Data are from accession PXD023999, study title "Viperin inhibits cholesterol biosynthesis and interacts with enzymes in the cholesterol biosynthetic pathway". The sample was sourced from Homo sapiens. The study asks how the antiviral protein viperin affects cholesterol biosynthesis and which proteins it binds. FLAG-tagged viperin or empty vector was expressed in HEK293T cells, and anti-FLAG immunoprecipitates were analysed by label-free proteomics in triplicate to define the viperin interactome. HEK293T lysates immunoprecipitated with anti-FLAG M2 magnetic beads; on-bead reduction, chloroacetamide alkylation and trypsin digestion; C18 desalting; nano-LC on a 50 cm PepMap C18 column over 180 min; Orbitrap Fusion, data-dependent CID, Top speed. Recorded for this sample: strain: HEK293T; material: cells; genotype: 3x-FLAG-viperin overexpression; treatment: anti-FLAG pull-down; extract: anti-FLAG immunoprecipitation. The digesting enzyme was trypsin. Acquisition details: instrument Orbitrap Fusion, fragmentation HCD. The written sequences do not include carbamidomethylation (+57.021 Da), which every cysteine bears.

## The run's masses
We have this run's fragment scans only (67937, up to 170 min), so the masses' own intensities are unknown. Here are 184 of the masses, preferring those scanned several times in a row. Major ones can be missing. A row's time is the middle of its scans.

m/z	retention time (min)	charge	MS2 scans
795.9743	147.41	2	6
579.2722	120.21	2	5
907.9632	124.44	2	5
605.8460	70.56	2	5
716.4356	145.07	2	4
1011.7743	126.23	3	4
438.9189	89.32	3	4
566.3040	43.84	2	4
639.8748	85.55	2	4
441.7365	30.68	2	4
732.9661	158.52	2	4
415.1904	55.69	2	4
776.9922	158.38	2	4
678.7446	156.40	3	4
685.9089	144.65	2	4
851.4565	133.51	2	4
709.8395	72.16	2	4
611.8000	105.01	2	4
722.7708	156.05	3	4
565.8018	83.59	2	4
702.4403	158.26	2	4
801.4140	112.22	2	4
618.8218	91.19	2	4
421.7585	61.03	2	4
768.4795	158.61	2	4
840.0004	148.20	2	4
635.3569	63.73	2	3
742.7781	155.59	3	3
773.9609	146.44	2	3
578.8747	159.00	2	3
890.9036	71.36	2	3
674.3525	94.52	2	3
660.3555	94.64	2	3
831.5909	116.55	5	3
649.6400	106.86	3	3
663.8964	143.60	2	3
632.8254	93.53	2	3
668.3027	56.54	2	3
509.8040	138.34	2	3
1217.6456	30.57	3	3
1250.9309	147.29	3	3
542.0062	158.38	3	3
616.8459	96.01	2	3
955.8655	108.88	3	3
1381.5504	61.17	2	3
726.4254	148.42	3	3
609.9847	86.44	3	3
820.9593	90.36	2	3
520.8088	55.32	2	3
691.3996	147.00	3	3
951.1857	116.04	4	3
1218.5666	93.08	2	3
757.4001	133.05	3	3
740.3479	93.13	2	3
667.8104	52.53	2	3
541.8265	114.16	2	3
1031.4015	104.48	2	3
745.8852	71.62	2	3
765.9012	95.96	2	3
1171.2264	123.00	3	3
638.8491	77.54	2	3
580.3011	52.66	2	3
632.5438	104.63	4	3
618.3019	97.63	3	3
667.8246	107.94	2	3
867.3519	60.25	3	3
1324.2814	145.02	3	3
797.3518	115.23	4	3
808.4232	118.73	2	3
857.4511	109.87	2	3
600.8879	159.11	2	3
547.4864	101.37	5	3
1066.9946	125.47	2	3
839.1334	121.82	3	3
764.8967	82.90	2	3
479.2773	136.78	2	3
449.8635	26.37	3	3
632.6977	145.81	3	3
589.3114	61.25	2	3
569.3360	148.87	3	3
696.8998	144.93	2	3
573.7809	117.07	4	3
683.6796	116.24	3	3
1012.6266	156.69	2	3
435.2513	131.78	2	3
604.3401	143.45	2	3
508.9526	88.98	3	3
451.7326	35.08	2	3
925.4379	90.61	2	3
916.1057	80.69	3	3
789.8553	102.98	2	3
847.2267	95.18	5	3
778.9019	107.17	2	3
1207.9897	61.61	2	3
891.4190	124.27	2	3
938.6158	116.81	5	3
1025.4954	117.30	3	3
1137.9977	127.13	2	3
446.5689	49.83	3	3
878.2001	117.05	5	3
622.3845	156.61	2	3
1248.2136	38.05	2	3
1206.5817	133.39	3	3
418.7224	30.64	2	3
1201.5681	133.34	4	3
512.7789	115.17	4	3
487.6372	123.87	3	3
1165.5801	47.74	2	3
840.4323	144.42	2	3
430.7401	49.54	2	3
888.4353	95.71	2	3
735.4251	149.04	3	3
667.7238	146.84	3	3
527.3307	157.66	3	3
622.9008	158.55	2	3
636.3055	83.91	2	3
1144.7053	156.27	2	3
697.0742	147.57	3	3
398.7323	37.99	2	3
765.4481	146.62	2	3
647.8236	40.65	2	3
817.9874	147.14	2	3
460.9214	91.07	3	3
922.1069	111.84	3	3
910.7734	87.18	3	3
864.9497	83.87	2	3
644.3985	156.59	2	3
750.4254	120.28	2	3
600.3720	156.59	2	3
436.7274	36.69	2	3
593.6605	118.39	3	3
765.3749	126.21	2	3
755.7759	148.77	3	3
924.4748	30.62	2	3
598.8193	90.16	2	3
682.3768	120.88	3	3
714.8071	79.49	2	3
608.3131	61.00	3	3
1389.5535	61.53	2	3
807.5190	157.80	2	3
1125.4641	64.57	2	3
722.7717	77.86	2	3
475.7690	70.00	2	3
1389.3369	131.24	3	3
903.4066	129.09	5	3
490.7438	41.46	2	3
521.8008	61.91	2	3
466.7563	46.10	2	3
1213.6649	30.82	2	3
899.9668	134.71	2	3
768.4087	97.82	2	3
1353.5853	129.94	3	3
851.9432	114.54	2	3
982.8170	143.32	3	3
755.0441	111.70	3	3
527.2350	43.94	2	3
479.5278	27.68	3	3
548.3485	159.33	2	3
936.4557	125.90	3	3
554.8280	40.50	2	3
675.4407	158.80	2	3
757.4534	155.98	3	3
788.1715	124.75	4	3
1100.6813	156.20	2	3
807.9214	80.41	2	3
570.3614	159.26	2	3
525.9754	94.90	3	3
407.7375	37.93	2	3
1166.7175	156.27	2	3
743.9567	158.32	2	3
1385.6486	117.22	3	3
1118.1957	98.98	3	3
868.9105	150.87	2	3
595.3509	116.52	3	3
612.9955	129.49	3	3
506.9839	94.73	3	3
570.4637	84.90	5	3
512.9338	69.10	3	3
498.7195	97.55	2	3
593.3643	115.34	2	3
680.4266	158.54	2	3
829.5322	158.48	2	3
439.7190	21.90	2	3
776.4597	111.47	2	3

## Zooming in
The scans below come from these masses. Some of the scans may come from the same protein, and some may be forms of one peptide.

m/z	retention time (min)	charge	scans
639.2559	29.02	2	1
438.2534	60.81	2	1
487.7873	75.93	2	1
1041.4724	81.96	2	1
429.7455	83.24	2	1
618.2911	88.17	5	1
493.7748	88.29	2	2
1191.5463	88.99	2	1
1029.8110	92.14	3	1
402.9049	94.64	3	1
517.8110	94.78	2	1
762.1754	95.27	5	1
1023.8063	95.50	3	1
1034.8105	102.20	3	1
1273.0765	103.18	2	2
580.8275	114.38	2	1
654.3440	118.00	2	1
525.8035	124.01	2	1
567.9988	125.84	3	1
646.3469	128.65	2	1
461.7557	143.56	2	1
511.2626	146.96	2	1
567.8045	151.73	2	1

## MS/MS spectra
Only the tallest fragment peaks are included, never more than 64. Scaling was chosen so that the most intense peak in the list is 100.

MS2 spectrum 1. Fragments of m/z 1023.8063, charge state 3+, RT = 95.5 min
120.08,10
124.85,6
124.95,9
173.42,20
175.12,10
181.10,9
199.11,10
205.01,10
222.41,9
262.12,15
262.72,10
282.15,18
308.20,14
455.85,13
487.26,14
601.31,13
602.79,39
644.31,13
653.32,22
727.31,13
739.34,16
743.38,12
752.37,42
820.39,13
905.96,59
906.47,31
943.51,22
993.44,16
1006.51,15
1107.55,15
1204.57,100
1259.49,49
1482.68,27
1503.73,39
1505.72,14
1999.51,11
Annotation:
* 120.08 = F immonium
* 175.12 = y1
* 181.10 = internal PT-H2O
* 199.11 = internal PT
* 308.20 = internal PPL
* 602.79 = y10^2
* 644.31 = y11-H2O^2
* 653.32 = y11^2
* 727.31 = b13^2
* 739.34 = b7-H2O
* 752.37 = y13^2
* 820.39 = y6
* 905.96 = y16^2
* 1204.57 = y10
* 1259.49 = b11
* 1503.73 = y13
Putative peptide: GPDETKEEEEDPPLPTTPTSVN(-nh3)YHFTR
Conf.: less likely
Protein: S-adenosylmethionine-dependent nucleotide dehydratase RSAD2 (RSAD2, Q8WXG1), if the peptide is right

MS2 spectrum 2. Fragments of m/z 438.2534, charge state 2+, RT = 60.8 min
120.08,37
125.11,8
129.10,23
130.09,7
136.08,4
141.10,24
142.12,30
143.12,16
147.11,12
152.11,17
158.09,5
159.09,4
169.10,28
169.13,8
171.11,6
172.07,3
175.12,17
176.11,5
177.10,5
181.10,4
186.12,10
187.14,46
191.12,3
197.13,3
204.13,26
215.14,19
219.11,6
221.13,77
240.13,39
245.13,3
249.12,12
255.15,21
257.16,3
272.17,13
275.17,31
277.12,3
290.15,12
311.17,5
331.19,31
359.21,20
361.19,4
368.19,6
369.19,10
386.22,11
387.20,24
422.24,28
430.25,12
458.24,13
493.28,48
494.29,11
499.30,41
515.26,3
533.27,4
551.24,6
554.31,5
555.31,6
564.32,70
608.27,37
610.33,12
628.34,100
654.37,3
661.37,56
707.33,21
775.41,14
Annotation:
* 120.08 = F immonium
* 129.10 = y1-H2O
* 130.09 = y1-NH3
* 147.11 = y1
* 186.12 = y2-H2O
* 187.14 = a2
* 197.13 = b2-H2O
* 204.13 = y2
* 215.14 = b2
* 240.13 = internal PAA
* 257.16 = y3-H2O
* 275.17 = y3
* 290.15 = internal AAF
* 331.19 = y7^2
* 361.19 = internal AAFA
* 387.20 = internal PAAF
* 422.24 = y4
* 458.24 = internal PAAFA
* 493.28 = y5
* 515.26 = internal PAAFAG
* 564.32 = y6
* 661.37 = y7
Putative peptide: LTPAAFAGK
Conf.: almost certain
Protein: S-adenosylmethionine-dependent nucleotide dehydratase RSAD2 (RSAD2, Q8WXG1)

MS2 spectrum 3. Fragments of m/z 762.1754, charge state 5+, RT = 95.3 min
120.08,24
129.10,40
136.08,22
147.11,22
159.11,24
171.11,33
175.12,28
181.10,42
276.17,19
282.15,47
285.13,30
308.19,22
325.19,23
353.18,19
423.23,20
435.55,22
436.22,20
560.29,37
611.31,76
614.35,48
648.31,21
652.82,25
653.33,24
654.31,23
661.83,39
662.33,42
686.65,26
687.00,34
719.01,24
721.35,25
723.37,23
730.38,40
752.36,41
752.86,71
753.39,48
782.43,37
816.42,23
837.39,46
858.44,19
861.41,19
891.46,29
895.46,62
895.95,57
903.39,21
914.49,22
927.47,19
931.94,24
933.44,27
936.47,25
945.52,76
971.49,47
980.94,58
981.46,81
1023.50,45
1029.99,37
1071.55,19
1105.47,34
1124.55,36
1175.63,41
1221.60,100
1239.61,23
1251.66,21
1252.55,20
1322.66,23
Annotation:
* 120.08 = F immonium
* 136.08 = Y immonium
* 175.12 = y1
* 276.17 = y2
* 325.19 = a3
* 353.18 = b3
* 423.23 = y3
* 560.29 = y4
* 611.31 = y10^2
* 652.82 = y11-H2O^2
* 661.83 = y11^2
* 662.33 = y11^2 isotope
* 723.37 = y5
* 730.38 = b13-H2O^2
* 752.36 = y13-NH3^2
* 752.86 = y13-NH3^2 isotope
* 837.39 = y6
* 914.49 = y16^2
* 936.47 = y7
* 981.46 = b17-H2O^2
* 1023.50 = y8
* 1029.99 = b18-H2O^2
* 1124.55 = y9
* 1221.60 = y10
* 1322.66 = y11
Putative peptide: (pyro)-QQLVLRGPDETKEEEEDPPLPTTPTSVNYHFTR
Conf.: highly likely
Protein: S-adenosylmethionine-dependent nucleotide dehydratase RSAD2 (RSAD2, Q8WXG1)

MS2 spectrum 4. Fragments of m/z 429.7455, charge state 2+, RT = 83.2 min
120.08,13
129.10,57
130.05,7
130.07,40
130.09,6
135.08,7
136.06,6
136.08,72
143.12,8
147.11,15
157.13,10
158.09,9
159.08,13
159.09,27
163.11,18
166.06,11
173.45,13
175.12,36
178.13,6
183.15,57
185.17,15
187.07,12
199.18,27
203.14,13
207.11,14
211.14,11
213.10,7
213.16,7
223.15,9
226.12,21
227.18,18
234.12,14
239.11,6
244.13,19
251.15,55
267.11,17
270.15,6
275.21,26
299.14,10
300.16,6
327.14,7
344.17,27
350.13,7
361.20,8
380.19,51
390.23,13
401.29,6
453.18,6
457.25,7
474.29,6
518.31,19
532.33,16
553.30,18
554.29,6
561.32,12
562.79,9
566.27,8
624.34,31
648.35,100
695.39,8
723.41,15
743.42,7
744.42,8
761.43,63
Annotation:
* 158.09 = y1-NH3
* 159.09 = W immonium
* 175.12 = y1
* 183.15 = a2
* 211.14 = b2
* 344.17 = y2-NH3
* 361.20 = y2
* 457.25 = y3-NH3
* 474.29 = y3
* 561.32 = y4
* 648.35 = y5
* 743.42 = y6-H2O
* 761.43 = y6
Putative peptide: PLSSLWR
Conf.: almost certain
Protein: S-adenosylmethionine-dependent nucleotide dehydratase RSAD2 (RSAD2, Q8WXG1)

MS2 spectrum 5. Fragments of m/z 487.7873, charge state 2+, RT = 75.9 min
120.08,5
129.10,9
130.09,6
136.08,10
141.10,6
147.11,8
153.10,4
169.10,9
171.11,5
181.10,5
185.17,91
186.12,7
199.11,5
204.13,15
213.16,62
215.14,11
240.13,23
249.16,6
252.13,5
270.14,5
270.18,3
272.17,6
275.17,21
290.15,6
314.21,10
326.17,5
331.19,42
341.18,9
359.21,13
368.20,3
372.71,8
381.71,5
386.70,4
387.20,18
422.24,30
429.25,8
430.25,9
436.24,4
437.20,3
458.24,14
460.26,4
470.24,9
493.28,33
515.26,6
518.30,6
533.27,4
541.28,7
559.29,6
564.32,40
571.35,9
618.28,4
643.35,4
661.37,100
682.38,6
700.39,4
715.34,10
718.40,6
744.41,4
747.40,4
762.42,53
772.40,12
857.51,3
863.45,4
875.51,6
Against scan 2, the neutral mass is about 99.07 Da heavier. Shared peaks include that scan's y1, y2, y3, y4, y5, y6, y7 and y7^2. Moved by the same mass: that scan's b2 to 314.21 (b3 here).
Annotation:
* 120.08 = F immonium
* 129.10 = y1-H2O
* 130.09 = y1-NH3
* 141.10 = internal PA-CO
* 147.11 = y1
* 169.10 = internal PA
* 171.11 = internal TP-CO
* 181.10 = internal TP-H2O
* 185.17 = a2
* 186.12 = y2-H2O
* 199.11 = internal TP
* 204.13 = y2
* 213.16 = b2
* 215.14 = internal LT
* 240.13 = internal PAA
* 252.13 = internal TPA-H2O
* 270.14 = internal TPA
* 275.17 = y3
* 290.15 = internal AAF
* 314.21 = b3
* 331.19 = y7^2
* 341.18 = internal TPAA
* 372.71 = y8-H2O^2
* 381.71 = y8^2
* 387.20 = internal PAAF
* 422.24 = y4
* 429.25 = y9-H2O^2
* 458.24 = internal PAAFA
* 493.28 = y5
* 515.26 = internal PAAFAG
* 564.32 = y6
* 661.37 = y7
* 744.41 = y8-H2O
* 762.42 = y8
* 875.51 = y9
Putative peptide: VLTPAAFAGK
Conf.: almost certain
Protein: S-adenosylmethionine-dependent nucleotide dehydratase RSAD2 (RSAD2, Q8WXG1)

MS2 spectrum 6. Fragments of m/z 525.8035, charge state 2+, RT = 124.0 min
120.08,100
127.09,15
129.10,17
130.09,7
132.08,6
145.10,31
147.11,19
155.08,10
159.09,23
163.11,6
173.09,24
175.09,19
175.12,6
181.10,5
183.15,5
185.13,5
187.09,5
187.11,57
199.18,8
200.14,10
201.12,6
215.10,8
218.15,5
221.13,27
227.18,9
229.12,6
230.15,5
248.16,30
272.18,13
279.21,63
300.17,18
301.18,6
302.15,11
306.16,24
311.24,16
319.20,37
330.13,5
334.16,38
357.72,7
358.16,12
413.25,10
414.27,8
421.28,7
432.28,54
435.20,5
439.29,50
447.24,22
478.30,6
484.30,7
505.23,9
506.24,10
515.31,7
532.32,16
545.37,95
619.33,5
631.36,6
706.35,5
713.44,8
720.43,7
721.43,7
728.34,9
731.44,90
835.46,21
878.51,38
Annotation:
* 120.08 = F immonium
* 129.10 = y1-H2O
* 130.09 = y1-NH3
* 145.10 = a2
* 147.11 = y1
* 155.08 = b2-H2O
* 159.09 = W immonium
* 173.09 = b2
* 185.13 = internal LA
* 199.18 = internal LL-CO
* 227.18 = internal LL
* 230.15 = y2-H2O
* 248.16 = y2
* 272.18 = internal WL-CO
* 300.17 = internal WL
* 301.18 = y3-H2O
* 302.15 = b3-H2O
* 306.16 = internal FW-CO
* 319.20 = y3
* 334.16 = internal FW
* 357.72 = y6-NH3^2
* 413.25 = internal WLL
* 414.27 = y4-H2O
* 432.28 = y4
* 435.20 = internal TFW
* 447.24 = internal FWL
* 506.24 = b4
* 545.37 = y5
* 619.33 = b5
* 713.44 = y6-H2O
* 731.44 = y6
* 878.51 = y7
Putative peptide: ATFWLLATK
Conf.: almost certain
Protein: S-adenosylmethionine-dependent nucleotide dehydratase RSAD2 (RSAD2, Q8WXG1)

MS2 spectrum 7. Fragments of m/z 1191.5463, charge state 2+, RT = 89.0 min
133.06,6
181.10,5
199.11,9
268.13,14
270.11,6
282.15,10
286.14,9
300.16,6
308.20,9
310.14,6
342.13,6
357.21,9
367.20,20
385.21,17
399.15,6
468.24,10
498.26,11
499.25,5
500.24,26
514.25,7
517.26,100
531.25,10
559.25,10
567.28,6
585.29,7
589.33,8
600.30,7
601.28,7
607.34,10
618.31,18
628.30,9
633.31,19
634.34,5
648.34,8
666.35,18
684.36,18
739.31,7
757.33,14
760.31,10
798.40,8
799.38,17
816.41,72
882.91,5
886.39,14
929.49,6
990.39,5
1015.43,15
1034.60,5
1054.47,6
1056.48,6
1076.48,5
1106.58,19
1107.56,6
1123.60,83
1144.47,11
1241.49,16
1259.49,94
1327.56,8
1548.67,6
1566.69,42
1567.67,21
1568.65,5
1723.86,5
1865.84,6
Annotation:
* 133.06 = y1
* 181.10 = internal PT-H2O
* 199.11 = internal PT
* 268.13 = internal PTS-H2O
* 270.11 = b3
* 282.15 = internal PTT-H2O
* 286.14 = internal PTS
* 300.16 = internal PTT
* 308.20 = internal PPL
* 310.14 = internal DPP
* 342.13 = internal PDE
* 385.21 = internal PTSV
* 399.15 = b4
* 498.26 = internal PTTPT
* 499.25 = y5-H2O
* 500.24 = y5-NH3
* 517.26 = y5
* 585.29 = internal PTTPTS
* 600.30 = y6-H2O
* 601.28 = y6-NH3
* 607.34 = internal PPLPTT
* 618.31 = y6
* 628.30 = b6
* 739.31 = b7-H2O
* 757.33 = b7
* 798.40 = y8-H2O
* 799.38 = y8-NH3
* 816.41 = y8
* 882.91 = b16^2
* 886.39 = b8
* 929.49 = y9
* 1015.43 = b9
* 1106.58 = y11-NH3
* 1123.60 = y11
* 1144.47 = b10
* 1241.49 = b11-H2O
* 1259.49 = b11
* 1548.67 = b14-H2O
* 1566.69 = b14
* 1865.84 = b17
Putative peptide: GPDETKEEEEDPPLPTTPTSVN
Conf.: almost certain
Protein: S-adenosylmethionine-dependent nucleotide dehydratase RSAD2 (RSAD2, Q8WXG1)

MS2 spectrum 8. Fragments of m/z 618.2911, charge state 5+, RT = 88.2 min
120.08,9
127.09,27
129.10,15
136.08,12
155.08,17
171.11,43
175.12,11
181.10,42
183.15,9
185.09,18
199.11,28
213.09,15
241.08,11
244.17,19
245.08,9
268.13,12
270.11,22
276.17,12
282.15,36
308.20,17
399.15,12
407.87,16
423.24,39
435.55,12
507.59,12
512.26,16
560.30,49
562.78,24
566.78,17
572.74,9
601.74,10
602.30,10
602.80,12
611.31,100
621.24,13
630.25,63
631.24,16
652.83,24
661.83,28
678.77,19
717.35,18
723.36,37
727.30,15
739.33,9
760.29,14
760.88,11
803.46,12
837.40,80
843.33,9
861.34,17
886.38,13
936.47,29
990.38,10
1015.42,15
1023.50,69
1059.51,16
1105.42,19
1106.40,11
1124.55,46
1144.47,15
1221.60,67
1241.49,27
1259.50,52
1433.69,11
Annotation:
* 120.08 = F immonium
* 127.09 = a2
* 136.08 = Y immonium
* 155.08 = b2
* 171.11 = internal PT-CO
* 175.12 = y1
* 181.10 = internal PT-H2O
* 185.09 = internal PD-CO
* 199.11 = internal PT
* 213.09 = internal PD
* 245.08 = internal DE
* 270.11 = b3
* 276.17 = y2
* 308.20 = internal PPL
* 399.15 = b4
* 407.87 = y10^3
* 423.24 = y3
* 507.59 = y13^3
* 512.26 = y8^2
* 560.30 = y4
* 562.78 = y9^2
* 572.74 = b10^2
* 602.30 = y10-H2O^2
* 602.80 = y10-H2O^2 isotope
* 611.31 = y10^2
* 621.24 = b11-H2O^2
* 630.25 = b11^2
* 652.83 = y11-H2O^2
* 661.83 = y11^2
* 678.77 = b12^2
* 723.36 = y5
* 727.30 = b13^2
* 739.33 = b7-H2O
* 760.88 = y13^2
* 837.40 = y6
* 886.38 = b8
* 936.47 = y7
* 1015.42 = b9
* 1023.50 = y8
* 1124.55 = y9
* 1144.47 = b10
* 1221.60 = y10
* 1241.49 = b11-H2O
* 1259.50 = b11
Putative peptide: GPDETKEEEEDPPLPTTPTSVNYHFTR with an M+1 precursor
Conf.: almost certain
Protein: S-adenosylmethionine-dependent nucleotide dehydratase RSAD2 (RSAD2, Q8WXG1)

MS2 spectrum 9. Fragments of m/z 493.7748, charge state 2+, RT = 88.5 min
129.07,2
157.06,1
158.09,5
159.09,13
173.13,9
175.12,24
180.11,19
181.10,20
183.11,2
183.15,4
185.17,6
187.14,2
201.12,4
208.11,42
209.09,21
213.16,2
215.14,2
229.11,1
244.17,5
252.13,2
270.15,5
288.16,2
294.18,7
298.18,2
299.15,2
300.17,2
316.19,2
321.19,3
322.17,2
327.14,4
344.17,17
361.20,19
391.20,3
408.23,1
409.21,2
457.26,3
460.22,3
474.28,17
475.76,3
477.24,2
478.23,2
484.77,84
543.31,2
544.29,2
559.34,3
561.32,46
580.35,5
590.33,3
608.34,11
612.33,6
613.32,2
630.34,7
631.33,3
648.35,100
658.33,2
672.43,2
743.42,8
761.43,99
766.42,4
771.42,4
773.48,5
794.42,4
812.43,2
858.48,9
Compared with scan 4, this peptide measures about 128.06 Da heavier. Recurring here: that scan's y1, y2, y3, y4, y5 and y6.
Annotation:
* 158.09 = y1-NH3
* 159.09 = W immonium
* 173.13 = internal LS-CO
* 175.12 = y1
* 183.11 = internal LS-H2O
* 201.12 = internal LS
* 208.11 = b2-H2O
* 209.09 = b2-NH3
* 270.15 = internal LSS-H2O
* 288.16 = internal LSS
* 298.18 = internal PLS
* 300.17 = internal LW
* 321.19 = b3-H2O
* 322.17 = b3-NH3
* 344.17 = y2-NH3
* 361.20 = y2
* 408.23 = b4-H2O
* 409.21 = b4-NH3
* 457.26 = y3-NH3
* 474.28 = y3
* 484.77 = prec-H2O^2
* 543.31 = y4-H2O
* 544.29 = y4-NH3
* 561.32 = y4
* 608.34 = b6-H2O
* 630.34 = y5-H2O
* 648.35 = y5
* 743.42 = y6-H2O
* 761.43 = y6
* 794.42 = b7-H2O
* 812.43 = b7
* 858.48 = y7
Putative peptide: QPLSSLWR
Conf.: almost certain
Protein: S-adenosylmethionine-dependent nucleotide dehydratase RSAD2 (RSAD2, Q8WXG1)

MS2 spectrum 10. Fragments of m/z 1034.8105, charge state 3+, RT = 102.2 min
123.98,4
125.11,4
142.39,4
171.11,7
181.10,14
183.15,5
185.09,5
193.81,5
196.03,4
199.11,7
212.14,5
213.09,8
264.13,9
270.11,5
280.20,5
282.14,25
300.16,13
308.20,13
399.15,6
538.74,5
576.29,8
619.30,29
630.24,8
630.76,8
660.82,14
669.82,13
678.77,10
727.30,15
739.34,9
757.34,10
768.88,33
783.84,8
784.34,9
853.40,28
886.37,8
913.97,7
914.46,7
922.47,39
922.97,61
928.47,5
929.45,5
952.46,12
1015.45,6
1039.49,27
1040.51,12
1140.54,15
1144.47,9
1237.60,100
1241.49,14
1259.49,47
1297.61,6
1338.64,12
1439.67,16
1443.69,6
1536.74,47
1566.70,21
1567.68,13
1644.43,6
Relative to scan 7, this peptide measures about 720.33 Da heavier. Shared peaks include that scan's b3, b4, b7, b8, b10, b11 and b14. Moved by the same mass: scan 7's y1 to 853.40 (y6 here), y5 to 1237.60 (y10 here), y6 to 1338.64 (y11 here), y8 to 1536.74 (y13 here).
Annotation:
* 171.11 = internal PT-CO
* 181.10 = internal PT-H2O
* 185.09 = internal PD-CO
* 199.11 = internal PT
* 213.09 = internal PD
* 270.11 = b3
* 282.14 = internal PTT-H2O
* 300.16 = internal PTT
* 308.20 = internal PPL
* 399.15 = b4
* 576.29 = y4
* 619.30 = y10^2
* 630.24 = b11^2
* 660.82 = y11-H2O^2
* 669.82 = y11^2
* 678.77 = b12^2
* 727.30 = b13^2
* 739.34 = y5
* 757.34 = b7
* 768.88 = y13^2
* 783.84 = b14^2
* 784.34 = b14^2 isotope
* 853.40 = y6
* 886.37 = b8
* 913.97 = y16-NH3^2
* 922.47 = y16^2
* 922.97 = y16^2 isotope
* 952.46 = y7
* 1039.49 = y8
* 1140.54 = y9
* 1144.47 = b10
* 1237.60 = y10
* 1241.49 = b11-H2O
* 1259.49 = b11
* 1338.64 = y11
* 1439.67 = y12
* 1536.74 = y13
* 1566.70 = b14
Putative peptide: GPDETKEEEEDPPLPTTPTSVNYH(ox)FTR
Conf.: more likely than not
Protein: S-adenosylmethionine-dependent nucleotide dehydratase RSAD2 (RSAD2, Q8WXG1), if the peptide is right

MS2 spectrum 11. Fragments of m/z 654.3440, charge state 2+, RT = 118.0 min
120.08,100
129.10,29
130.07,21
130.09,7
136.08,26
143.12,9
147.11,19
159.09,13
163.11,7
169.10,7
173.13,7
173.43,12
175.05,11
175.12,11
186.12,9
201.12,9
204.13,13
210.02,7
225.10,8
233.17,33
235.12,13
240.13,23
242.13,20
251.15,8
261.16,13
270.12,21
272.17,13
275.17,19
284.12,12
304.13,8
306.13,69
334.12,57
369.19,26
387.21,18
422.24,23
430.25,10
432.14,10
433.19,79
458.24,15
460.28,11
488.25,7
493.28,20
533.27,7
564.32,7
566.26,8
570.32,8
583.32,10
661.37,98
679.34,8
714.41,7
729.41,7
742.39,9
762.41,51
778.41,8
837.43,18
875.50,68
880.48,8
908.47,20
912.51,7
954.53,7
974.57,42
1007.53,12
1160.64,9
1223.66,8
Relative to scan 5, the neutral mass is about 333.11 Da heavier. The peaks in common include scan 5's y2, y3, y4, y5, y6, y7, y8 and y9.
Annotation:
* 120.08 = F immonium
* 129.10 = y1-H2O
* 130.09 = y1-NH3
* 147.11 = y1
* 159.09 = W immonium
* 169.10 = internal PA
* 186.12 = y2-H2O
* 204.13 = y2
* 240.13 = internal PAA
* 270.12 = b2-CH4SO
* 275.17 = y3
* 306.13 = a2
* 334.12 = b2
* 369.19 = b3-CH4SO
* 387.21 = internal PAAF
* 422.24 = y4
* 433.19 = b3
* 458.24 = internal PAAFA
* 493.28 = y5
* 564.32 = y6
* 661.37 = y7
* 762.41 = y8
* 875.50 = y9
* 974.57 = y10
* 1160.64 = y11
Putative peptide: M(ox)WVLTPAAFAGK
Conf.: almost certain
Protein: S-adenosylmethionine-dependent nucleotide dehydratase RSAD2 (RSAD2, Q8WXG1)

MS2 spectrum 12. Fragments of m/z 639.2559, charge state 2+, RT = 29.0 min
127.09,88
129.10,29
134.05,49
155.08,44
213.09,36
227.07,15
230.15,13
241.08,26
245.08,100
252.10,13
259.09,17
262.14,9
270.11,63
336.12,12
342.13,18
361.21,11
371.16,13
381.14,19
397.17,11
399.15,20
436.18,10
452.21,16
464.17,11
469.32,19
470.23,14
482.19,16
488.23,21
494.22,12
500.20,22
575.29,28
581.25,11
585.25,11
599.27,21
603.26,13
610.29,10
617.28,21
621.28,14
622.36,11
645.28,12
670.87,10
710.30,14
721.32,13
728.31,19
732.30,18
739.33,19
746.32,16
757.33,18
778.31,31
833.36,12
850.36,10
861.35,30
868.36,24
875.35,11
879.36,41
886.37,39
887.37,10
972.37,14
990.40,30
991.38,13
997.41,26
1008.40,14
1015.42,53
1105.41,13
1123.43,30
Against scan 7, the neutral mass is about 1104.58 Da lighter. Shared peaks include that scan's b3, b4, b7, b8 and b9.
Annotation:
* 127.09 = a2
* 134.05 = y1
* 155.08 = b2
* 213.09 = internal PD
* 230.15 = internal TK
* 241.08 = internal EE-H2O
* 245.08 = y2-H2O
* 252.10 = b3-H2O
* 259.09 = internal EE
* 270.11 = b3
* 342.13 = internal PDE
* 371.16 = a4
* 381.14 = b4-H2O
* 399.15 = b4
* 482.19 = b5-H2O
* 488.23 = internal ETKE
* 500.20 = b5
* 739.33 = b7-H2O
* 757.33 = b7
* 778.31 = y6
* 861.35 = y7-H2O
* 868.36 = b8-H2O
* 879.36 = y7
* 886.37 = b8
* 990.40 = y8-H2O
* 991.38 = y8-NH3
* 997.41 = b9-H2O
* 1008.40 = y8
* 1015.42 = b9
* 1105.41 = y9-H2O
* 1123.43 = y9
Putative peptide: GPDETKEEEED
Conf.: almost certain
Protein: S-adenosylmethionine-dependent nucleotide dehydratase RSAD2 (RSAD2, Q8WXG1)

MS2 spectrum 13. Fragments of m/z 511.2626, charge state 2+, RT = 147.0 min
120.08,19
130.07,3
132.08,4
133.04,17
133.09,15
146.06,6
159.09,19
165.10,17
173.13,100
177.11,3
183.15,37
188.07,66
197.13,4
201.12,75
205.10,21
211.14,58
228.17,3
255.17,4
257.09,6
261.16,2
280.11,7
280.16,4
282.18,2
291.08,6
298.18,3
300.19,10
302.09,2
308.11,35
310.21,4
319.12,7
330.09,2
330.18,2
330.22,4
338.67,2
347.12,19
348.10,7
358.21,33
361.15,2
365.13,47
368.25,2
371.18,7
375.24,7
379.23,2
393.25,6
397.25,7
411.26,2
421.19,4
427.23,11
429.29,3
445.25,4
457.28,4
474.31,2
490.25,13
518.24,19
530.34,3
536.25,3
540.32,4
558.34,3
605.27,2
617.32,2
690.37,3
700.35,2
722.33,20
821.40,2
Annotation:
* 120.08 = F immonium
* 133.04 = C(cam) immonium
* 159.09 = W immonium
* 173.13 = a2
* 201.12 = b2
* 205.10 = y1
* 282.18 = b3-H2O
* 300.19 = b3
* 310.21 = internal LVP
* 347.12 = y2-H2O
* 358.21 = internal PLF
* 365.13 = y2
* 379.23 = b4-H2O
* 397.25 = b4
* 421.19 = internal LFC
* 457.28 = internal VPLF
* 518.24 = internal PLFC
* 722.33 = y5
* 821.40 = y6
Putative peptide: SLVPLFCW
Conf.: highly likely
Protein: S-adenosylmethionine-dependent nucleotide dehydratase RSAD2 (RSAD2, Q8WXG1)

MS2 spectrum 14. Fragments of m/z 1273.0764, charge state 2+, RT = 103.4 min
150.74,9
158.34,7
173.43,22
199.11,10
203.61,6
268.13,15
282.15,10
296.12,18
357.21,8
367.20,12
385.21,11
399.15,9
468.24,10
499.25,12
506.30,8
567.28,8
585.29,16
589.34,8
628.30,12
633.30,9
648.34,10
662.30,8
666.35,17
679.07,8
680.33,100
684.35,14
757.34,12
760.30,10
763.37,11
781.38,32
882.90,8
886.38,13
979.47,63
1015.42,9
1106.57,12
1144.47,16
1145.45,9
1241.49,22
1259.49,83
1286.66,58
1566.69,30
Against scan 7, this peptide measures about 163.06 Da heavier. The peaks in common include scan 7's b6, b7, b8, b9, b10, b11, b14 and b16^2. Moved by the same mass: that scan's y1 to 296.12 (y2 here), y5 to 680.33 (y6 here), y6 to 781.38 (y7 here), y8 to 979.47 (y9 here), y11 to 1286.66 (y12 here).
Annotation:
* 296.12 = y2
* 385.21 = internal PTSV
* 399.15 = b4
* 499.25 = internal PTSVN
* 506.30 = internal PPLPT
* 585.29 = internal PTTPTS
* 628.30 = b6
* 662.30 = y6-H2O
* 680.33 = y6
* 757.34 = b7
* 763.37 = y7-H2O
* 781.38 = y7
* 882.90 = b16^2
* 886.38 = b8
* 979.47 = y9
* 1015.42 = b9
* 1144.47 = b10
* 1241.49 = b11-H2O
* 1259.49 = b11
* 1286.66 = y12
* 1566.69 = b14
Putative peptide: GPDETKEEEEDPPLPTTPTSVNY
Conf.: almost certain
Protein: S-adenosylmethionine-dependent nucleotide dehydratase RSAD2 (RSAD2, Q8WXG1)

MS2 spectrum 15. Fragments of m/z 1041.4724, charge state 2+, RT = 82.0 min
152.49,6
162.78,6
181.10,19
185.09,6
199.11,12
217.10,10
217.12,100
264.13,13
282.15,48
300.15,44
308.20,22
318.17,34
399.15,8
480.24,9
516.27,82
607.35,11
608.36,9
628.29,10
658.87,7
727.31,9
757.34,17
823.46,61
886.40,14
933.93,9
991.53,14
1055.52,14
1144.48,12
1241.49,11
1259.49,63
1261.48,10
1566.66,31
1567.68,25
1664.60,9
Relative to scan 7, this peptide measures about 300.15 Da lighter. Recurring here: scan 7's b4, b6, b7, b10, b11 and b14. Moved by the same mass: that scan's y5 to 217.12 (y2 here), y6 to 318.17 (y3 here), y8 to 516.27 (y5 here), y11 to 823.46 (y8 here).
Annotation:
* 199.11 = y2-H2O
* 217.12 = y2
* 300.15 = y3-H2O
* 308.20 = internal PPL
* 318.17 = y3
* 399.15 = b4
* 516.27 = y5
* 607.35 = internal PPLPTT
* 628.29 = b6
* 727.31 = b13^2
* 757.34 = b7
* 823.46 = y8
* 1144.48 = b10
* 1241.49 = b11-H2O
* 1259.49 = b11
* 1566.66 = b14
Putative peptide: GPDETKEEEEDPPLPTTPT
Conf.: almost certain
Protein: S-adenosylmethionine-dependent nucleotide dehydratase RSAD2 (RSAD2, Q8WXG1)

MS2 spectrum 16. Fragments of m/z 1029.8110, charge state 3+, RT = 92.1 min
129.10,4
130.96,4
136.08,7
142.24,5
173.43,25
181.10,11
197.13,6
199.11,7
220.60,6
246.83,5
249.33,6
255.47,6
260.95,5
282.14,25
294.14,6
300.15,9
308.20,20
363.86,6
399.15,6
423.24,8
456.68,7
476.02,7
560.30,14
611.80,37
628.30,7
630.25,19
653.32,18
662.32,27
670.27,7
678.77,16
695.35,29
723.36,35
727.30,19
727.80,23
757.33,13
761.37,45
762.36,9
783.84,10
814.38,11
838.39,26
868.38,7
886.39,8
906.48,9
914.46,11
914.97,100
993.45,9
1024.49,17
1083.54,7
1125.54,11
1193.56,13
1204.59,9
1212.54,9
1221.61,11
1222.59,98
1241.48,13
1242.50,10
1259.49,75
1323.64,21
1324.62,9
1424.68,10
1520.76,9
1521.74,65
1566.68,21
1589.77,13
Against scan 14, the neutral mass is about 542.27 Da heavier. The peaks in common include scan 14's b4, b6, b7, b8, b11 and b14. Moved by the same mass: that scan's y2 to 838.39 (y6 here), y6 to 1222.59 (y10 here), y7 to 1323.64 (y11 here), y9 to 1521.74 (y13 here).
Annotation:
* 136.08 = Y immonium
* 181.10 = internal PT-H2O
* 199.11 = internal PT
* 282.14 = internal PTT-H2O
* 300.15 = internal PTT
* 308.20 = internal PPL
* 399.15 = b4
* 423.24 = y3
* 560.30 = y4
* 611.80 = y10^2
* 628.30 = b6
* 630.25 = b11^2
* 653.32 = y11-H2O^2
* 662.32 = y11^2
* 670.27 = b12-NH3^2
* 678.77 = b12^2
* 723.36 = y5
* 727.30 = b13^2
* 727.80 = b13^2 isotope
* 757.33 = b7
* 761.37 = y13^2
* 783.84 = b14^2
* 838.39 = y6
* 868.38 = b8-H2O
* 886.39 = b8
* 914.97 = y16^2
* 1024.49 = y8
* 1125.54 = y9
* 1204.59 = y10-H2O
* 1222.59 = y10
* 1241.48 = b11-H2O
* 1259.49 = b11
* 1323.64 = y11
* 1424.68 = y12
* 1521.74 = y13
* 1566.68 = b14
Putative peptide: GPDETKEEEEDPPLPTTPTSVN(deam)YHFTR
Conf.: almost certain
Protein: S-adenosylmethionine-dependent nucleotide dehydratase RSAD2 (RSAD2, Q8WXG1)

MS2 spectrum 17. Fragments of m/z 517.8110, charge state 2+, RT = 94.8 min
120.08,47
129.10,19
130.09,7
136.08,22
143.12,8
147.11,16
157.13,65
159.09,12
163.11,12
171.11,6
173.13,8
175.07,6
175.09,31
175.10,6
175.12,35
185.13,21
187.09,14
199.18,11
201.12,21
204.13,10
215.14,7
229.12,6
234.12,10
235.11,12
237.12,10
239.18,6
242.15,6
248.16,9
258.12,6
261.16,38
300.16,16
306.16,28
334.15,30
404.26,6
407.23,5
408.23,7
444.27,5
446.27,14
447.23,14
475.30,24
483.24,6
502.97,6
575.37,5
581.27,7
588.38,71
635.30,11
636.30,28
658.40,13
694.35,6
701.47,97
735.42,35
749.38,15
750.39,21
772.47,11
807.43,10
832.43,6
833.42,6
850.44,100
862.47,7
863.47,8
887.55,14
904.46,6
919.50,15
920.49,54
Annotation:
* 120.08 = F immonium
* 159.09 = W immonium
* 175.12 = y1
* 306.16 = a2
* 334.15 = b2
* 404.26 = y3
* 444.27 = y7^2
* 447.23 = b3
* 475.30 = y4
* 588.38 = y5
* 701.47 = y6
* 887.55 = y7
Putative peptide: FWLLATKR
Conf.: almost certain
Protein: S-adenosylmethionine-dependent nucleotide dehydratase RSAD2 (RSAD2, Q8WXG1)

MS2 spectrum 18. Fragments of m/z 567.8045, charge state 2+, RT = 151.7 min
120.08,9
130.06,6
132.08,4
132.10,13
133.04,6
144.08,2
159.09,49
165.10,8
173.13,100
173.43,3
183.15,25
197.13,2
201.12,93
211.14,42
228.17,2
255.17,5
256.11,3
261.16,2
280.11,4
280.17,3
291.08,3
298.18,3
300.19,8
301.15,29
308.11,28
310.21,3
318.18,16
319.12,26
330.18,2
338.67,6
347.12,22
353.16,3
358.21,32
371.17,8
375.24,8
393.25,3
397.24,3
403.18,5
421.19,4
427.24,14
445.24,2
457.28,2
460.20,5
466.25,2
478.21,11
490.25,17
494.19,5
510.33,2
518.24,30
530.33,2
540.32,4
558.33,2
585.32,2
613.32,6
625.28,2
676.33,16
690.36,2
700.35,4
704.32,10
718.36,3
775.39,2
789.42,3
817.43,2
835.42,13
Compared with scan 13, the neutral mass is about 113.08 Da heavier. Shared peaks include scan 13's b2, b3 and b4. Moved by the same mass: that scan's y1 to 318.18 (y2 here), y2 to 478.21 (y3 here), y5 to 835.42 (y6 here).
Annotation:
* 120.08 = F immonium
* 132.10 = y1
* 133.04 = C(cam) immonium
* 159.09 = W immonium
* 173.13 = a2
* 183.15 = internal PL-CO
* 197.13 = internal VP
* 201.12 = b2
* 211.14 = internal PL
* 261.16 = internal LF
* 280.11 = internal FC-CO
* 300.19 = b3
* 308.11 = internal FC
* 310.21 = internal LVP
* 318.18 = y2
* 319.12 = internal CW-CO
* 347.12 = internal CW
* 358.21 = internal PLF
* 397.24 = b4
* 421.19 = internal LFC
* 457.28 = internal VPLF
* 460.20 = y3-H2O
* 478.21 = y3
* 494.19 = internal FCW
* 510.33 = b5
* 518.24 = internal PLFC
* 625.28 = y4
* 704.32 = internal PLFCW
* 817.43 = b7
* 835.42 = y6
Putative peptide: SLVPLFCWL
Conf.: almost certain
Protein: S-adenosylmethionine-dependent nucleotide dehydratase RSAD2 (RSAD2, Q8WXG1)

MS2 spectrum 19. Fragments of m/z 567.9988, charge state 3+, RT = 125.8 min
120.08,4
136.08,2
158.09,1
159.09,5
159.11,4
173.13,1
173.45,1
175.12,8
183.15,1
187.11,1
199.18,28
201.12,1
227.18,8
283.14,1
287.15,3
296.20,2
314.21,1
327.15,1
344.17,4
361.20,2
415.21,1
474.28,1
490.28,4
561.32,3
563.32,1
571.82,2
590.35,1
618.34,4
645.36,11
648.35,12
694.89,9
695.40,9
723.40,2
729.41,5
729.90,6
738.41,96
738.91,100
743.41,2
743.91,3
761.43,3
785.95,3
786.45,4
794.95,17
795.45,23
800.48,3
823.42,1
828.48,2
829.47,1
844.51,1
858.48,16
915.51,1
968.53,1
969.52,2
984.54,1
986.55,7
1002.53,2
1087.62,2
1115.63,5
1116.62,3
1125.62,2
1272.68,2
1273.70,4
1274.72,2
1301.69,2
Compared with scan 9, the neutral mass is about 715.44 Da heavier. Recurring here: that scan's y1, y2, y3, y4, y5, y6 and y7.
Annotation:
* 120.08 = F immonium
* 158.09 = y1-NH3
* 159.09 = W immonium
* 159.11 = internal SV-CO
* 173.13 = internal LS-CO
* 175.12 = y1
* 187.11 = internal SV
* 199.18 = a2
* 201.12 = internal LS
* 227.18 = b2
* 296.20 = b3-H2O
* 314.21 = b3
* 344.17 = y2-NH3
* 361.20 = y2
* 474.28 = y3
* 490.28 = internal SVFR
* 561.32 = y4
* 563.32 = y9-NH3^2
* 571.82 = y9^2
* 645.36 = y10^2
* 648.35 = y5
* 694.89 = y11^2
* 695.40 = y11^2 isotope
* 729.41 = y12-H2O^2
* 729.90 = y12-NH3^2
* 738.41 = y12^2
* 738.91 = y12^2 isotope
* 761.43 = y6
* 785.95 = y13-H2O^2
* 786.45 = y13-H2O^2 isotope
* 794.95 = y13^2
* 795.45 = y13^2 isotope
* 844.51 = b7
* 858.48 = y7
* 968.53 = y8-H2O
* 969.52 = y8-NH3
* 986.55 = y8
* 1125.62 = y9-NH3
* 1272.68 = y10-NH3
Putative peptide: LLSVFRQPLSSLWR
Conf.: almost certain
Protein: S-adenosylmethionine-dependent nucleotide dehydratase RSAD2 (RSAD2, Q8WXG1)

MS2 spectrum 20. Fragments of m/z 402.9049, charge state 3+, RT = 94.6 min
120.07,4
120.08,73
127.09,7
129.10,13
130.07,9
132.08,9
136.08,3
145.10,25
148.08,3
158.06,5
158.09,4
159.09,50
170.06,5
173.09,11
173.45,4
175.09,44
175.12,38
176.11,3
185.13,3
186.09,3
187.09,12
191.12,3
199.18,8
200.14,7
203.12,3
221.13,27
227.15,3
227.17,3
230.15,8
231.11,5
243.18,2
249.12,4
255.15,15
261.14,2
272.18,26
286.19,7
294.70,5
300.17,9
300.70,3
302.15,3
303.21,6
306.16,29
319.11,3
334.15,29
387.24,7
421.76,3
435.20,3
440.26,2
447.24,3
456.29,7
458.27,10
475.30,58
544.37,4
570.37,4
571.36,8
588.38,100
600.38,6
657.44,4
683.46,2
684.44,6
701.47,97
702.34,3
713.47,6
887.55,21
Compared with scan 6, this peptide measures about 156.10 Da heavier. The peaks in common include that scan's b2. Shifted by that mass: that scan's y1 to 303.21 (y2 here), y3 to 475.30 (y4 here), y4 to 588.38 (y5 here), y5 to 701.47 (y6 here), y6 to 887.55 (y7 here).
Annotation:
* 120.08 = F immonium
* 145.10 = a2
* 158.09 = y1-NH3
* 159.09 = W immonium
* 173.09 = b2
* 175.12 = y1
* 185.13 = internal LA
* 199.18 = internal LL-CO
* 221.13 = internal TF-CO
* 227.17 = internal LL
* 230.15 = internal TK
* 231.11 = internal TF-H2O
* 249.12 = internal TF
* 272.18 = internal WL-CO
* 286.19 = y2-NH3
* 294.70 = y5^2
* 300.17 = internal WL
* 302.15 = b3-H2O
* 303.21 = y2
* 306.16 = internal FW-CO
* 334.15 = internal FW
* 387.24 = y3-NH3
* 435.20 = internal TFW
* 447.24 = internal FWL
* 458.27 = y4-NH3
* 475.30 = y4
* 570.37 = y5-H2O
* 571.36 = y5-NH3
* 588.38 = y5
* 683.46 = y6-H2O
* 684.44 = y6-NH3
* 701.47 = y6
* 887.55 = y7
Putative peptide: ATFWLLATKR
Conf.: almost certain
Protein: S-adenosylmethionine-dependent nucleotide dehydratase RSAD2 (RSAD2, Q8WXG1)

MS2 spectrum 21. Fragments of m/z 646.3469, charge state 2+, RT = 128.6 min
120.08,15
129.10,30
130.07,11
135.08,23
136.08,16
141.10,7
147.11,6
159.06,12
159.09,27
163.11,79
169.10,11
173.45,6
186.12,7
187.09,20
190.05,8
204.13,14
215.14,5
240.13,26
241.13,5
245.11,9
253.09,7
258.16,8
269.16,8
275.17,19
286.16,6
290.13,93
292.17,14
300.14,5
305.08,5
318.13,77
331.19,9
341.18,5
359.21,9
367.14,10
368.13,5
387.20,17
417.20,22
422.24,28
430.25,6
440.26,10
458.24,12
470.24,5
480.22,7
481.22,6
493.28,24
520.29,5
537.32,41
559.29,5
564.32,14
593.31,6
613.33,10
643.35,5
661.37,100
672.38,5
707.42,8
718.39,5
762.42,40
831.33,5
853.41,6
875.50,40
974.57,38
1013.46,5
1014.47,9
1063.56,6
Relative to scan 11, the neutral mass is about 15.99 Da lighter. The peaks in common include scan 11's y3, y4, y5, y6, y7, y8, y9 and y10. Moved by the same mass: that scan's b2 to 318.13, b3 to 417.20.
Annotation:
* 120.08 = F immonium
* 129.10 = y1-H2O
* 141.10 = internal PA-CO
* 147.11 = y1
* 159.09 = W immonium
* 169.10 = internal PA
* 186.12 = y2-H2O
* 204.13 = y2
* 215.14 = internal LT
* 240.13 = internal PAA
* 258.16 = internal WV-CO
* 275.17 = y3
* 286.16 = internal WV
* 290.13 = a2
* 318.13 = b2
* 331.19 = y7^2
* 341.18 = internal TPAA
* 387.20 = internal PAAF
* 417.20 = b3
* 422.24 = y4
* 458.24 = internal PAAFA
* 493.28 = y5
* 564.32 = y6
* 661.37 = y7
* 762.42 = y8
* 875.50 = y9
* 974.57 = y10
Putative peptide: MWVLTPAAFAGK
Conf.: almost certain
Protein: S-adenosylmethionine-dependent nucleotide dehydratase RSAD2 (RSAD2, Q8WXG1)
Probable second peptide in the scan: DNHLLGTFDLTGIPPAPR/3 at m/z 645.34, with b3 367.14, y4 440.26, b4 480.22, y5 537.32, b5 593.31, y7 707.42

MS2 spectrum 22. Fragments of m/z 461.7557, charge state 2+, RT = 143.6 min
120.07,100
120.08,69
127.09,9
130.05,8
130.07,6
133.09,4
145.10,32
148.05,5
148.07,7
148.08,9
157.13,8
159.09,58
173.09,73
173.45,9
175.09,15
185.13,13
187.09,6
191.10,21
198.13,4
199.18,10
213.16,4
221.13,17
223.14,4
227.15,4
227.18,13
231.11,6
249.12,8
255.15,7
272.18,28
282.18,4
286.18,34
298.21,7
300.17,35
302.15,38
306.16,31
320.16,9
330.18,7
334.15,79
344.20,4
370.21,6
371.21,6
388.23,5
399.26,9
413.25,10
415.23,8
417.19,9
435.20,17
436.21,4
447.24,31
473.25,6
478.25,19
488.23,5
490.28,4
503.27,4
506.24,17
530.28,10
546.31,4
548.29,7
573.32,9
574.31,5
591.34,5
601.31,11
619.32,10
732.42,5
Compared with scan 6, the neutral mass is about 128.10 Da lighter. The peaks in common include scan 6's b2, b4 and b5. Shifted by that mass: that scan's y2 to 120.07 (y1 here), y3 to 191.10 (y2 here).
Annotation:
* 120.07 = y1
* 120.08 = F immonium
* 145.10 = a2
* 157.13 = internal LA-CO
* 159.09 = W immonium
* 173.09 = b2
* 185.13 = internal LA
* 191.10 = y2
* 199.18 = internal LL-CO
* 221.13 = internal TF-CO
* 227.18 = internal LL
* 231.11 = internal TF-H2O
* 249.12 = internal TF
* 272.18 = internal WL-CO
* 286.18 = y3-H2O
* 298.21 = internal LLA
* 300.17 = internal WL
* 302.15 = b3-H2O
* 306.16 = internal FW-CO
* 320.16 = b3
* 334.15 = internal FW
* 399.26 = y4-H2O
* 413.25 = internal WLL
* 417.19 = internal TFW-H2O
* 435.20 = internal TFW
* 447.24 = internal FWL
* 478.25 = a4
* 488.23 = b4-H2O
* 506.24 = b4
* 548.29 = internal TFWL
* 601.31 = b5-H2O
* 619.32 = b5
Putative peptide: ATFWLLAT
Conf.: almost certain
Protein: S-adenosylmethionine-dependent nucleotide dehydratase RSAD2 (RSAD2, Q8WXG1)

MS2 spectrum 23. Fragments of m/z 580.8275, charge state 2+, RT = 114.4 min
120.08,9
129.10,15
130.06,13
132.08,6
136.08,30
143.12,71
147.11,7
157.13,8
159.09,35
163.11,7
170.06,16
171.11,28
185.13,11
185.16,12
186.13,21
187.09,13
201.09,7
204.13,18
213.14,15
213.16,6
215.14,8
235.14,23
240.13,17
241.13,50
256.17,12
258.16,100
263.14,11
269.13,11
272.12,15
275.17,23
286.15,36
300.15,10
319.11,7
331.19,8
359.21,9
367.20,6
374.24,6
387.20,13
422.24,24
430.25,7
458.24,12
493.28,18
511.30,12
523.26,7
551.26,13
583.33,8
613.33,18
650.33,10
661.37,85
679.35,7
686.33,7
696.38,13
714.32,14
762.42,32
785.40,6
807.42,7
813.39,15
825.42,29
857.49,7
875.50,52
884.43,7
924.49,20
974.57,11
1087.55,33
Relative to scan 21, this peptide measures about 131.04 Da lighter. The peaks in common include that scan's y3, y4, y5, y7, y7^2, y8, y9 and y10. Shifted by that mass: that scan's b3 to 286.15 (b2 here).
Annotation:
* 120.08 = F immonium
* 129.10 = y1-H2O
* 147.11 = y1
* 159.09 = W immonium
* 204.13 = y2
* 240.13 = internal PAA
* 258.16 = a2
* 275.17 = y3
* 286.15 = b2
* 331.19 = y7^2
* 387.20 = internal PAAF
* 422.24 = y4
* 458.24 = internal PAAFA
* 493.28 = y5
* 661.37 = y7
* 762.42 = y8
* 857.49 = y9-H2O
* 875.50 = y9
* 974.57 = y10
Putative peptide: WVLTPAAFAGK
Conf.: almost certain
Protein: S-adenosylmethionine-dependent nucleotide dehydratase RSAD2 (RSAD2, Q8WXG1)
Probable second peptide in the scan: GLEAALVYVENAHVAGK/3 at m/z 580.98, with b2 171.11, b3 300.15, y4 374.24, y5 511.30, y7 696.38, y8 825.42, y9 924.49, y10 1087.55

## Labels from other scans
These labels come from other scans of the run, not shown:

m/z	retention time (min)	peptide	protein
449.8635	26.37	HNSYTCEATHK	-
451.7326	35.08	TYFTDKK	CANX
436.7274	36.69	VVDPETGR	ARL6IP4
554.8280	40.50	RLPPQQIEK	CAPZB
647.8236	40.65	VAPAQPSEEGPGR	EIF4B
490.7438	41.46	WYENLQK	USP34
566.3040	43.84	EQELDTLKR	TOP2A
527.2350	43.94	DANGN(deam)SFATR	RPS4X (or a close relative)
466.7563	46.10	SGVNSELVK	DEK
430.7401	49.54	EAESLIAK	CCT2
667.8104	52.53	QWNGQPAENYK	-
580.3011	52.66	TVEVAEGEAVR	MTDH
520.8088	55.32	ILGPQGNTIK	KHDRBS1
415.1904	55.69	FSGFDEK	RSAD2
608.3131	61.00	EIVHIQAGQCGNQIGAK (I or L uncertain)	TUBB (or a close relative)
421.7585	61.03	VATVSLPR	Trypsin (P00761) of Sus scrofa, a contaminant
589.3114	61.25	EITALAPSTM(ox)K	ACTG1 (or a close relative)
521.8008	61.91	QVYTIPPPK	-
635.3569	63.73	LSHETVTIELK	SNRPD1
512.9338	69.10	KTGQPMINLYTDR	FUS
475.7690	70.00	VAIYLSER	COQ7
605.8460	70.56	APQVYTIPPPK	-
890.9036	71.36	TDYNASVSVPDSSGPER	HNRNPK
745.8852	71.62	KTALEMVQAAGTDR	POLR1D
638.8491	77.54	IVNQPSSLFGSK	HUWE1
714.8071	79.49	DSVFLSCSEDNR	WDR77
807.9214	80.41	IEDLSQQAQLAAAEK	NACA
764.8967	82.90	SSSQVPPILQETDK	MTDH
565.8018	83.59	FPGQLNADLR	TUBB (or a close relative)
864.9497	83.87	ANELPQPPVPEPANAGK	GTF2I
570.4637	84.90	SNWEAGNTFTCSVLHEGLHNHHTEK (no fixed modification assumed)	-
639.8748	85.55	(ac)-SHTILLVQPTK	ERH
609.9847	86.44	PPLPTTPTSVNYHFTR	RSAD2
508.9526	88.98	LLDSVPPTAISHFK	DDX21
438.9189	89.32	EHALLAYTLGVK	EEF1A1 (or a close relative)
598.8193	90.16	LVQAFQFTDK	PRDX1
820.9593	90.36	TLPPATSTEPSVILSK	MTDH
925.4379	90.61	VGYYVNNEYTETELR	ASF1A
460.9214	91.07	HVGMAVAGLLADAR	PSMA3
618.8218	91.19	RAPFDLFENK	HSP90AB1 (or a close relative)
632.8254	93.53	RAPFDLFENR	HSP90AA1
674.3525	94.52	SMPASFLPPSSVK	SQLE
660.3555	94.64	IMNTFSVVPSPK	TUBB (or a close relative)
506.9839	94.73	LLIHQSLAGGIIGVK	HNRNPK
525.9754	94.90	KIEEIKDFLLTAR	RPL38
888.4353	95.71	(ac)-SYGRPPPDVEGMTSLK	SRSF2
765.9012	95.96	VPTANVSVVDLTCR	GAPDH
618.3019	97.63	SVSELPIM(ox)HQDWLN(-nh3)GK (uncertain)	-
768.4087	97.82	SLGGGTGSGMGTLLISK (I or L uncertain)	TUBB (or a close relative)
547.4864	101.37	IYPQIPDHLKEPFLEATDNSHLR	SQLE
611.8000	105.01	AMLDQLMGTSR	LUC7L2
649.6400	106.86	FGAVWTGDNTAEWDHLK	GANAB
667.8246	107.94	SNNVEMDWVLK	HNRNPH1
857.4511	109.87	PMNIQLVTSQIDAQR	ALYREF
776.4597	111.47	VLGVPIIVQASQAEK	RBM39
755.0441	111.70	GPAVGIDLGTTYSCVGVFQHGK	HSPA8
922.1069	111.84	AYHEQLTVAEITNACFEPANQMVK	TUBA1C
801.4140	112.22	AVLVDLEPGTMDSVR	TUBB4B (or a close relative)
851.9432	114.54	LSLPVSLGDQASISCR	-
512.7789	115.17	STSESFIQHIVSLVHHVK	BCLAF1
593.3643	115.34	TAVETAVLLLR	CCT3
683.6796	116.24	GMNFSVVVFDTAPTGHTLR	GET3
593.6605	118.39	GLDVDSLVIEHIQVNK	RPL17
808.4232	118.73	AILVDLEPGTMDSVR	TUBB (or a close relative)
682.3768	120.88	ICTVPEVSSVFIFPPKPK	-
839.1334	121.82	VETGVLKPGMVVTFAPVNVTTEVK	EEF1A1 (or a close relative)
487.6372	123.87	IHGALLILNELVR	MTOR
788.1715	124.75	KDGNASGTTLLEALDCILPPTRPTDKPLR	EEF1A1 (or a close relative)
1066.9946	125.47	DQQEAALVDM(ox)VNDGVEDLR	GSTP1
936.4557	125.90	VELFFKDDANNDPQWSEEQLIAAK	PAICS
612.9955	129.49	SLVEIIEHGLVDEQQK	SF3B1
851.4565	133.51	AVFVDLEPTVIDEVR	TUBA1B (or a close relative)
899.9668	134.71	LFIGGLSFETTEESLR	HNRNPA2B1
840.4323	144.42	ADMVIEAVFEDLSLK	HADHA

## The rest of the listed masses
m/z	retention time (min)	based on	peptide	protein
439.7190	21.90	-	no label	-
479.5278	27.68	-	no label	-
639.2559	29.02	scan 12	GPDETKEEEED	RSAD2
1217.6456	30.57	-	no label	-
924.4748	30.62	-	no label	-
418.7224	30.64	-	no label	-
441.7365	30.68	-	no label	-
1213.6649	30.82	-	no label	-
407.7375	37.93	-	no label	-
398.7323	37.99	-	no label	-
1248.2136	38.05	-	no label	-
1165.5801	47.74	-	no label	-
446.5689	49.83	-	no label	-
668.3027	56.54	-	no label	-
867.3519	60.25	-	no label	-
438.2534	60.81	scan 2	LTPAAFAGK	RSAD2
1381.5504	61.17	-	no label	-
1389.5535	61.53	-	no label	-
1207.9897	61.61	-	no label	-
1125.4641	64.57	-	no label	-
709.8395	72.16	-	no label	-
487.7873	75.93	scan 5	VLTPAAFAGK	RSAD2
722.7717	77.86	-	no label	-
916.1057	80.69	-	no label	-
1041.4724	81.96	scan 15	GPDETKEEEEDPPLPTTPT	RSAD2
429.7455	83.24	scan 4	PLSSLWR	RSAD2
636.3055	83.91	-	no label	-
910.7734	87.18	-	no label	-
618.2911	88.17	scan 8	GPDETKEEEEDPPLPTTPTSVNYHFTR with an M+1 precursor	RSAD2
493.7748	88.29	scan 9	QPLSSLWR	RSAD2
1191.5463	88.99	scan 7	GPDETKEEEEDPPLPTTPTSVN	RSAD2
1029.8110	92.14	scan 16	GPDETKEEEEDPPLPTTPTSVN(deam)YHFTR	RSAD2
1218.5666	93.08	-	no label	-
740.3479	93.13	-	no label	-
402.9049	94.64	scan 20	ATFWLLATKR	RSAD2
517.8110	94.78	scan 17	FWLLATKR	RSAD2
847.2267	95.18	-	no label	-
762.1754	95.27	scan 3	(pyro)-QQLVLRGPDETKEEEEDPPLPTTPTSVNYHFTR	RSAD2
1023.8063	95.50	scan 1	GPDETKEEEEDPPLPTTPTSVN(-nh3)YHFTR (only a guess)	RSAD2, if the peptide is right
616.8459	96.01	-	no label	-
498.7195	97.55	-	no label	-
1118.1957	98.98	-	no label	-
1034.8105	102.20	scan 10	GPDETKEEEEDPPLPTTPTSVNYH(ox)FTR (uncertain)	RSAD2, if the peptide is right
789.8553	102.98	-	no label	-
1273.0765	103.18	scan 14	GPDETKEEEEDPPLPTTPTSVNY	RSAD2
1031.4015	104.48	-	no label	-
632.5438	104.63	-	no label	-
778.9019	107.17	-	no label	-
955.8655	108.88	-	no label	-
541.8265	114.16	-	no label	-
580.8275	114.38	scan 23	WVLTPAAFAGK	RSAD2
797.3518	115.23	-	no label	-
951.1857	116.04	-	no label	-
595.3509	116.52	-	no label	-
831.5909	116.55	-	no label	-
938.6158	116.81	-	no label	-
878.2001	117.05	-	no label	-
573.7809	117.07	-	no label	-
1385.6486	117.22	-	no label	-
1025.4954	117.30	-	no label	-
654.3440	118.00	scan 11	M(ox)WVLTPAAFAGK	RSAD2
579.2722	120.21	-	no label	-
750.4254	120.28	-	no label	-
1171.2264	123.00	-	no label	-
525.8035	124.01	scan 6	ATFWLLATK	RSAD2
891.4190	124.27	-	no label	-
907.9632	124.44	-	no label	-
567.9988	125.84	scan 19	LLSVFRQPLSSLWR	RSAD2
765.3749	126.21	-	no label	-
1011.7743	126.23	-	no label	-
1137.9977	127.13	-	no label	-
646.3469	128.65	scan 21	MWVLTPAAFAGK	RSAD2
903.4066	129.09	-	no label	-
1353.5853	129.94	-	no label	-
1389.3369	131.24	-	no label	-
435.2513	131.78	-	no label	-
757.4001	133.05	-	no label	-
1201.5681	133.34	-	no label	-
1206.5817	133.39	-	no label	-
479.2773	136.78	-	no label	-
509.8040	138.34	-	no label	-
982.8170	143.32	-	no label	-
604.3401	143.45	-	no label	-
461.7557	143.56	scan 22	ATFWLLAT	RSAD2
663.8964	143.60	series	likely a PEG-type polymer or detergent, in a series 44.026 Da apart in neutral mass	-
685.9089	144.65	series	likely a PEG-type polymer or detergent, in a series 44.026 Da apart in neutral mass	-
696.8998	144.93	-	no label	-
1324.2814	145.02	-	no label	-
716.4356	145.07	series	likely a PEG-type polymer or detergent, in a series 44.026 Da apart in neutral mass	-
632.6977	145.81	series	likely a PEG-type polymer or detergent, in a series 44.026 Da apart in neutral mass	-
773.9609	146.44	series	likely a PEG-type polymer or detergent, in a series 44.026 Da apart in neutral mass	-
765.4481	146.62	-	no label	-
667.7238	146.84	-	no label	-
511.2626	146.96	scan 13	SLVPLFCW	RSAD2
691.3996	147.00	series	likely a PEG-type polymer or detergent, in a series 44.026 Da apart in neutral mass	-
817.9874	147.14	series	likely a PEG-type polymer or detergent, in a series 44.026 Da apart in neutral mass	-
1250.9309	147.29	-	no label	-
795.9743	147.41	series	likely a PEG-type polymer or detergent, in a series 44.026 Da apart in neutral mass	-
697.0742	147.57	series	likely a PEG-type polymer or detergent, in a series 44.026 Da apart in neutral mass	-
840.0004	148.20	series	likely a PEG-type polymer or detergent, in a series 44.026 Da apart in neutral mass	-
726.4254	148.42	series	likely a PEG-type polymer or detergent, in a series 44.026 Da apart in neutral mass	-
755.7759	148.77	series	likely a PEG-type polymer or detergent, in a series 44.026 Da apart in neutral mass	-
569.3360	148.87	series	likely a PEG-type polymer or detergent, in a series 44.026 Da apart in neutral mass	-
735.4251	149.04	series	likely a PEG-type polymer or detergent, in a series 44.026 Da apart in neutral mass	-
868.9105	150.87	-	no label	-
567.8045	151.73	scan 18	SLVPLFCWL	RSAD2
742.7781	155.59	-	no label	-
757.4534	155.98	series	likely a PEG-type polymer or detergent, in a series 44.026 Da apart in neutral mass	-
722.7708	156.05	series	likely a PEG-type polymer or detergent, in a series 44.026 Da apart in neutral mass	-
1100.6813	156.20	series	likely a PEG-type polymer or detergent, in a series 44.026 Da apart in neutral mass	-
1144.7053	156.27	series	likely a PEG-type polymer or detergent, in a series 44.026 Da apart in neutral mass	-
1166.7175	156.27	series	likely a PEG-type polymer or detergent, in a series 44.026 Da apart in neutral mass	-
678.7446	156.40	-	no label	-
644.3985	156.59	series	likely a PEG-type polymer or detergent, in a series 44.026 Da apart in neutral mass	-
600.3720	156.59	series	likely a PEG-type polymer or detergent, in a series 44.026 Da apart in neutral mass	-
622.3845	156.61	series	likely a PEG-type polymer or detergent, in a series 44.026 Da apart in neutral mass	-
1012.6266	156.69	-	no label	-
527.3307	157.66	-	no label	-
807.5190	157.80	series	likely a PEG-type polymer or detergent, in a series 44.026 Da apart in neutral mass	-
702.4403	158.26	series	likely a PEG-type polymer or detergent, in a series 44.026 Da apart in neutral mass	-
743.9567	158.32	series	likely a PEG-type polymer or detergent, in a series 44.026 Da apart in neutral mass	-
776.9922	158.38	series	likely a PEG-type polymer or detergent, in a series 44.026 Da apart in neutral mass	-
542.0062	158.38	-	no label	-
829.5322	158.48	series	likely a PEG-type polymer or detergent, in a series 44.026 Da apart in neutral mass	-
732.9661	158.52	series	likely a PEG-type polymer or detergent, in a series 44.026 Da apart in neutral mass	-
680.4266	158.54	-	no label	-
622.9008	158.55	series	likely a PEG-type polymer or detergent, in a series 44.026 Da apart in neutral mass	-
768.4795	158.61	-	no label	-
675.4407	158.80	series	likely a PEG-type polymer or detergent, in a series 44.026 Da apart in neutral mass	-
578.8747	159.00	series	likely a PEG-type polymer or detergent, in a series 44.026 Da apart in neutral mass	-
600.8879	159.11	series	likely a PEG-type polymer or detergent, in a series 44.026 Da apart in neutral mass	-
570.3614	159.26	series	likely a PEG-type polymer or detergent, in a series 44.026 Da apart in neutral mass	-
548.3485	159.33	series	likely a PEG-type polymer or detergent, in a series 44.026 Da apart in neutral mass	-

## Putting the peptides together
- Scans 2, 3, 4, 5, 6, 7, 8, 9, 11, 12, 13, 14, 15, 16, 17, 18, 19, 20, 21, 22 and 23: 19 peptides of S-adenosylmethionine-dependent nucleotide dehydratase RSAD2 (RSAD2, Q8WXG1). These scans cover residues 1-35, 37-46 and 49-81 of its 361 residues. Scans 1 and 10 may belong here too.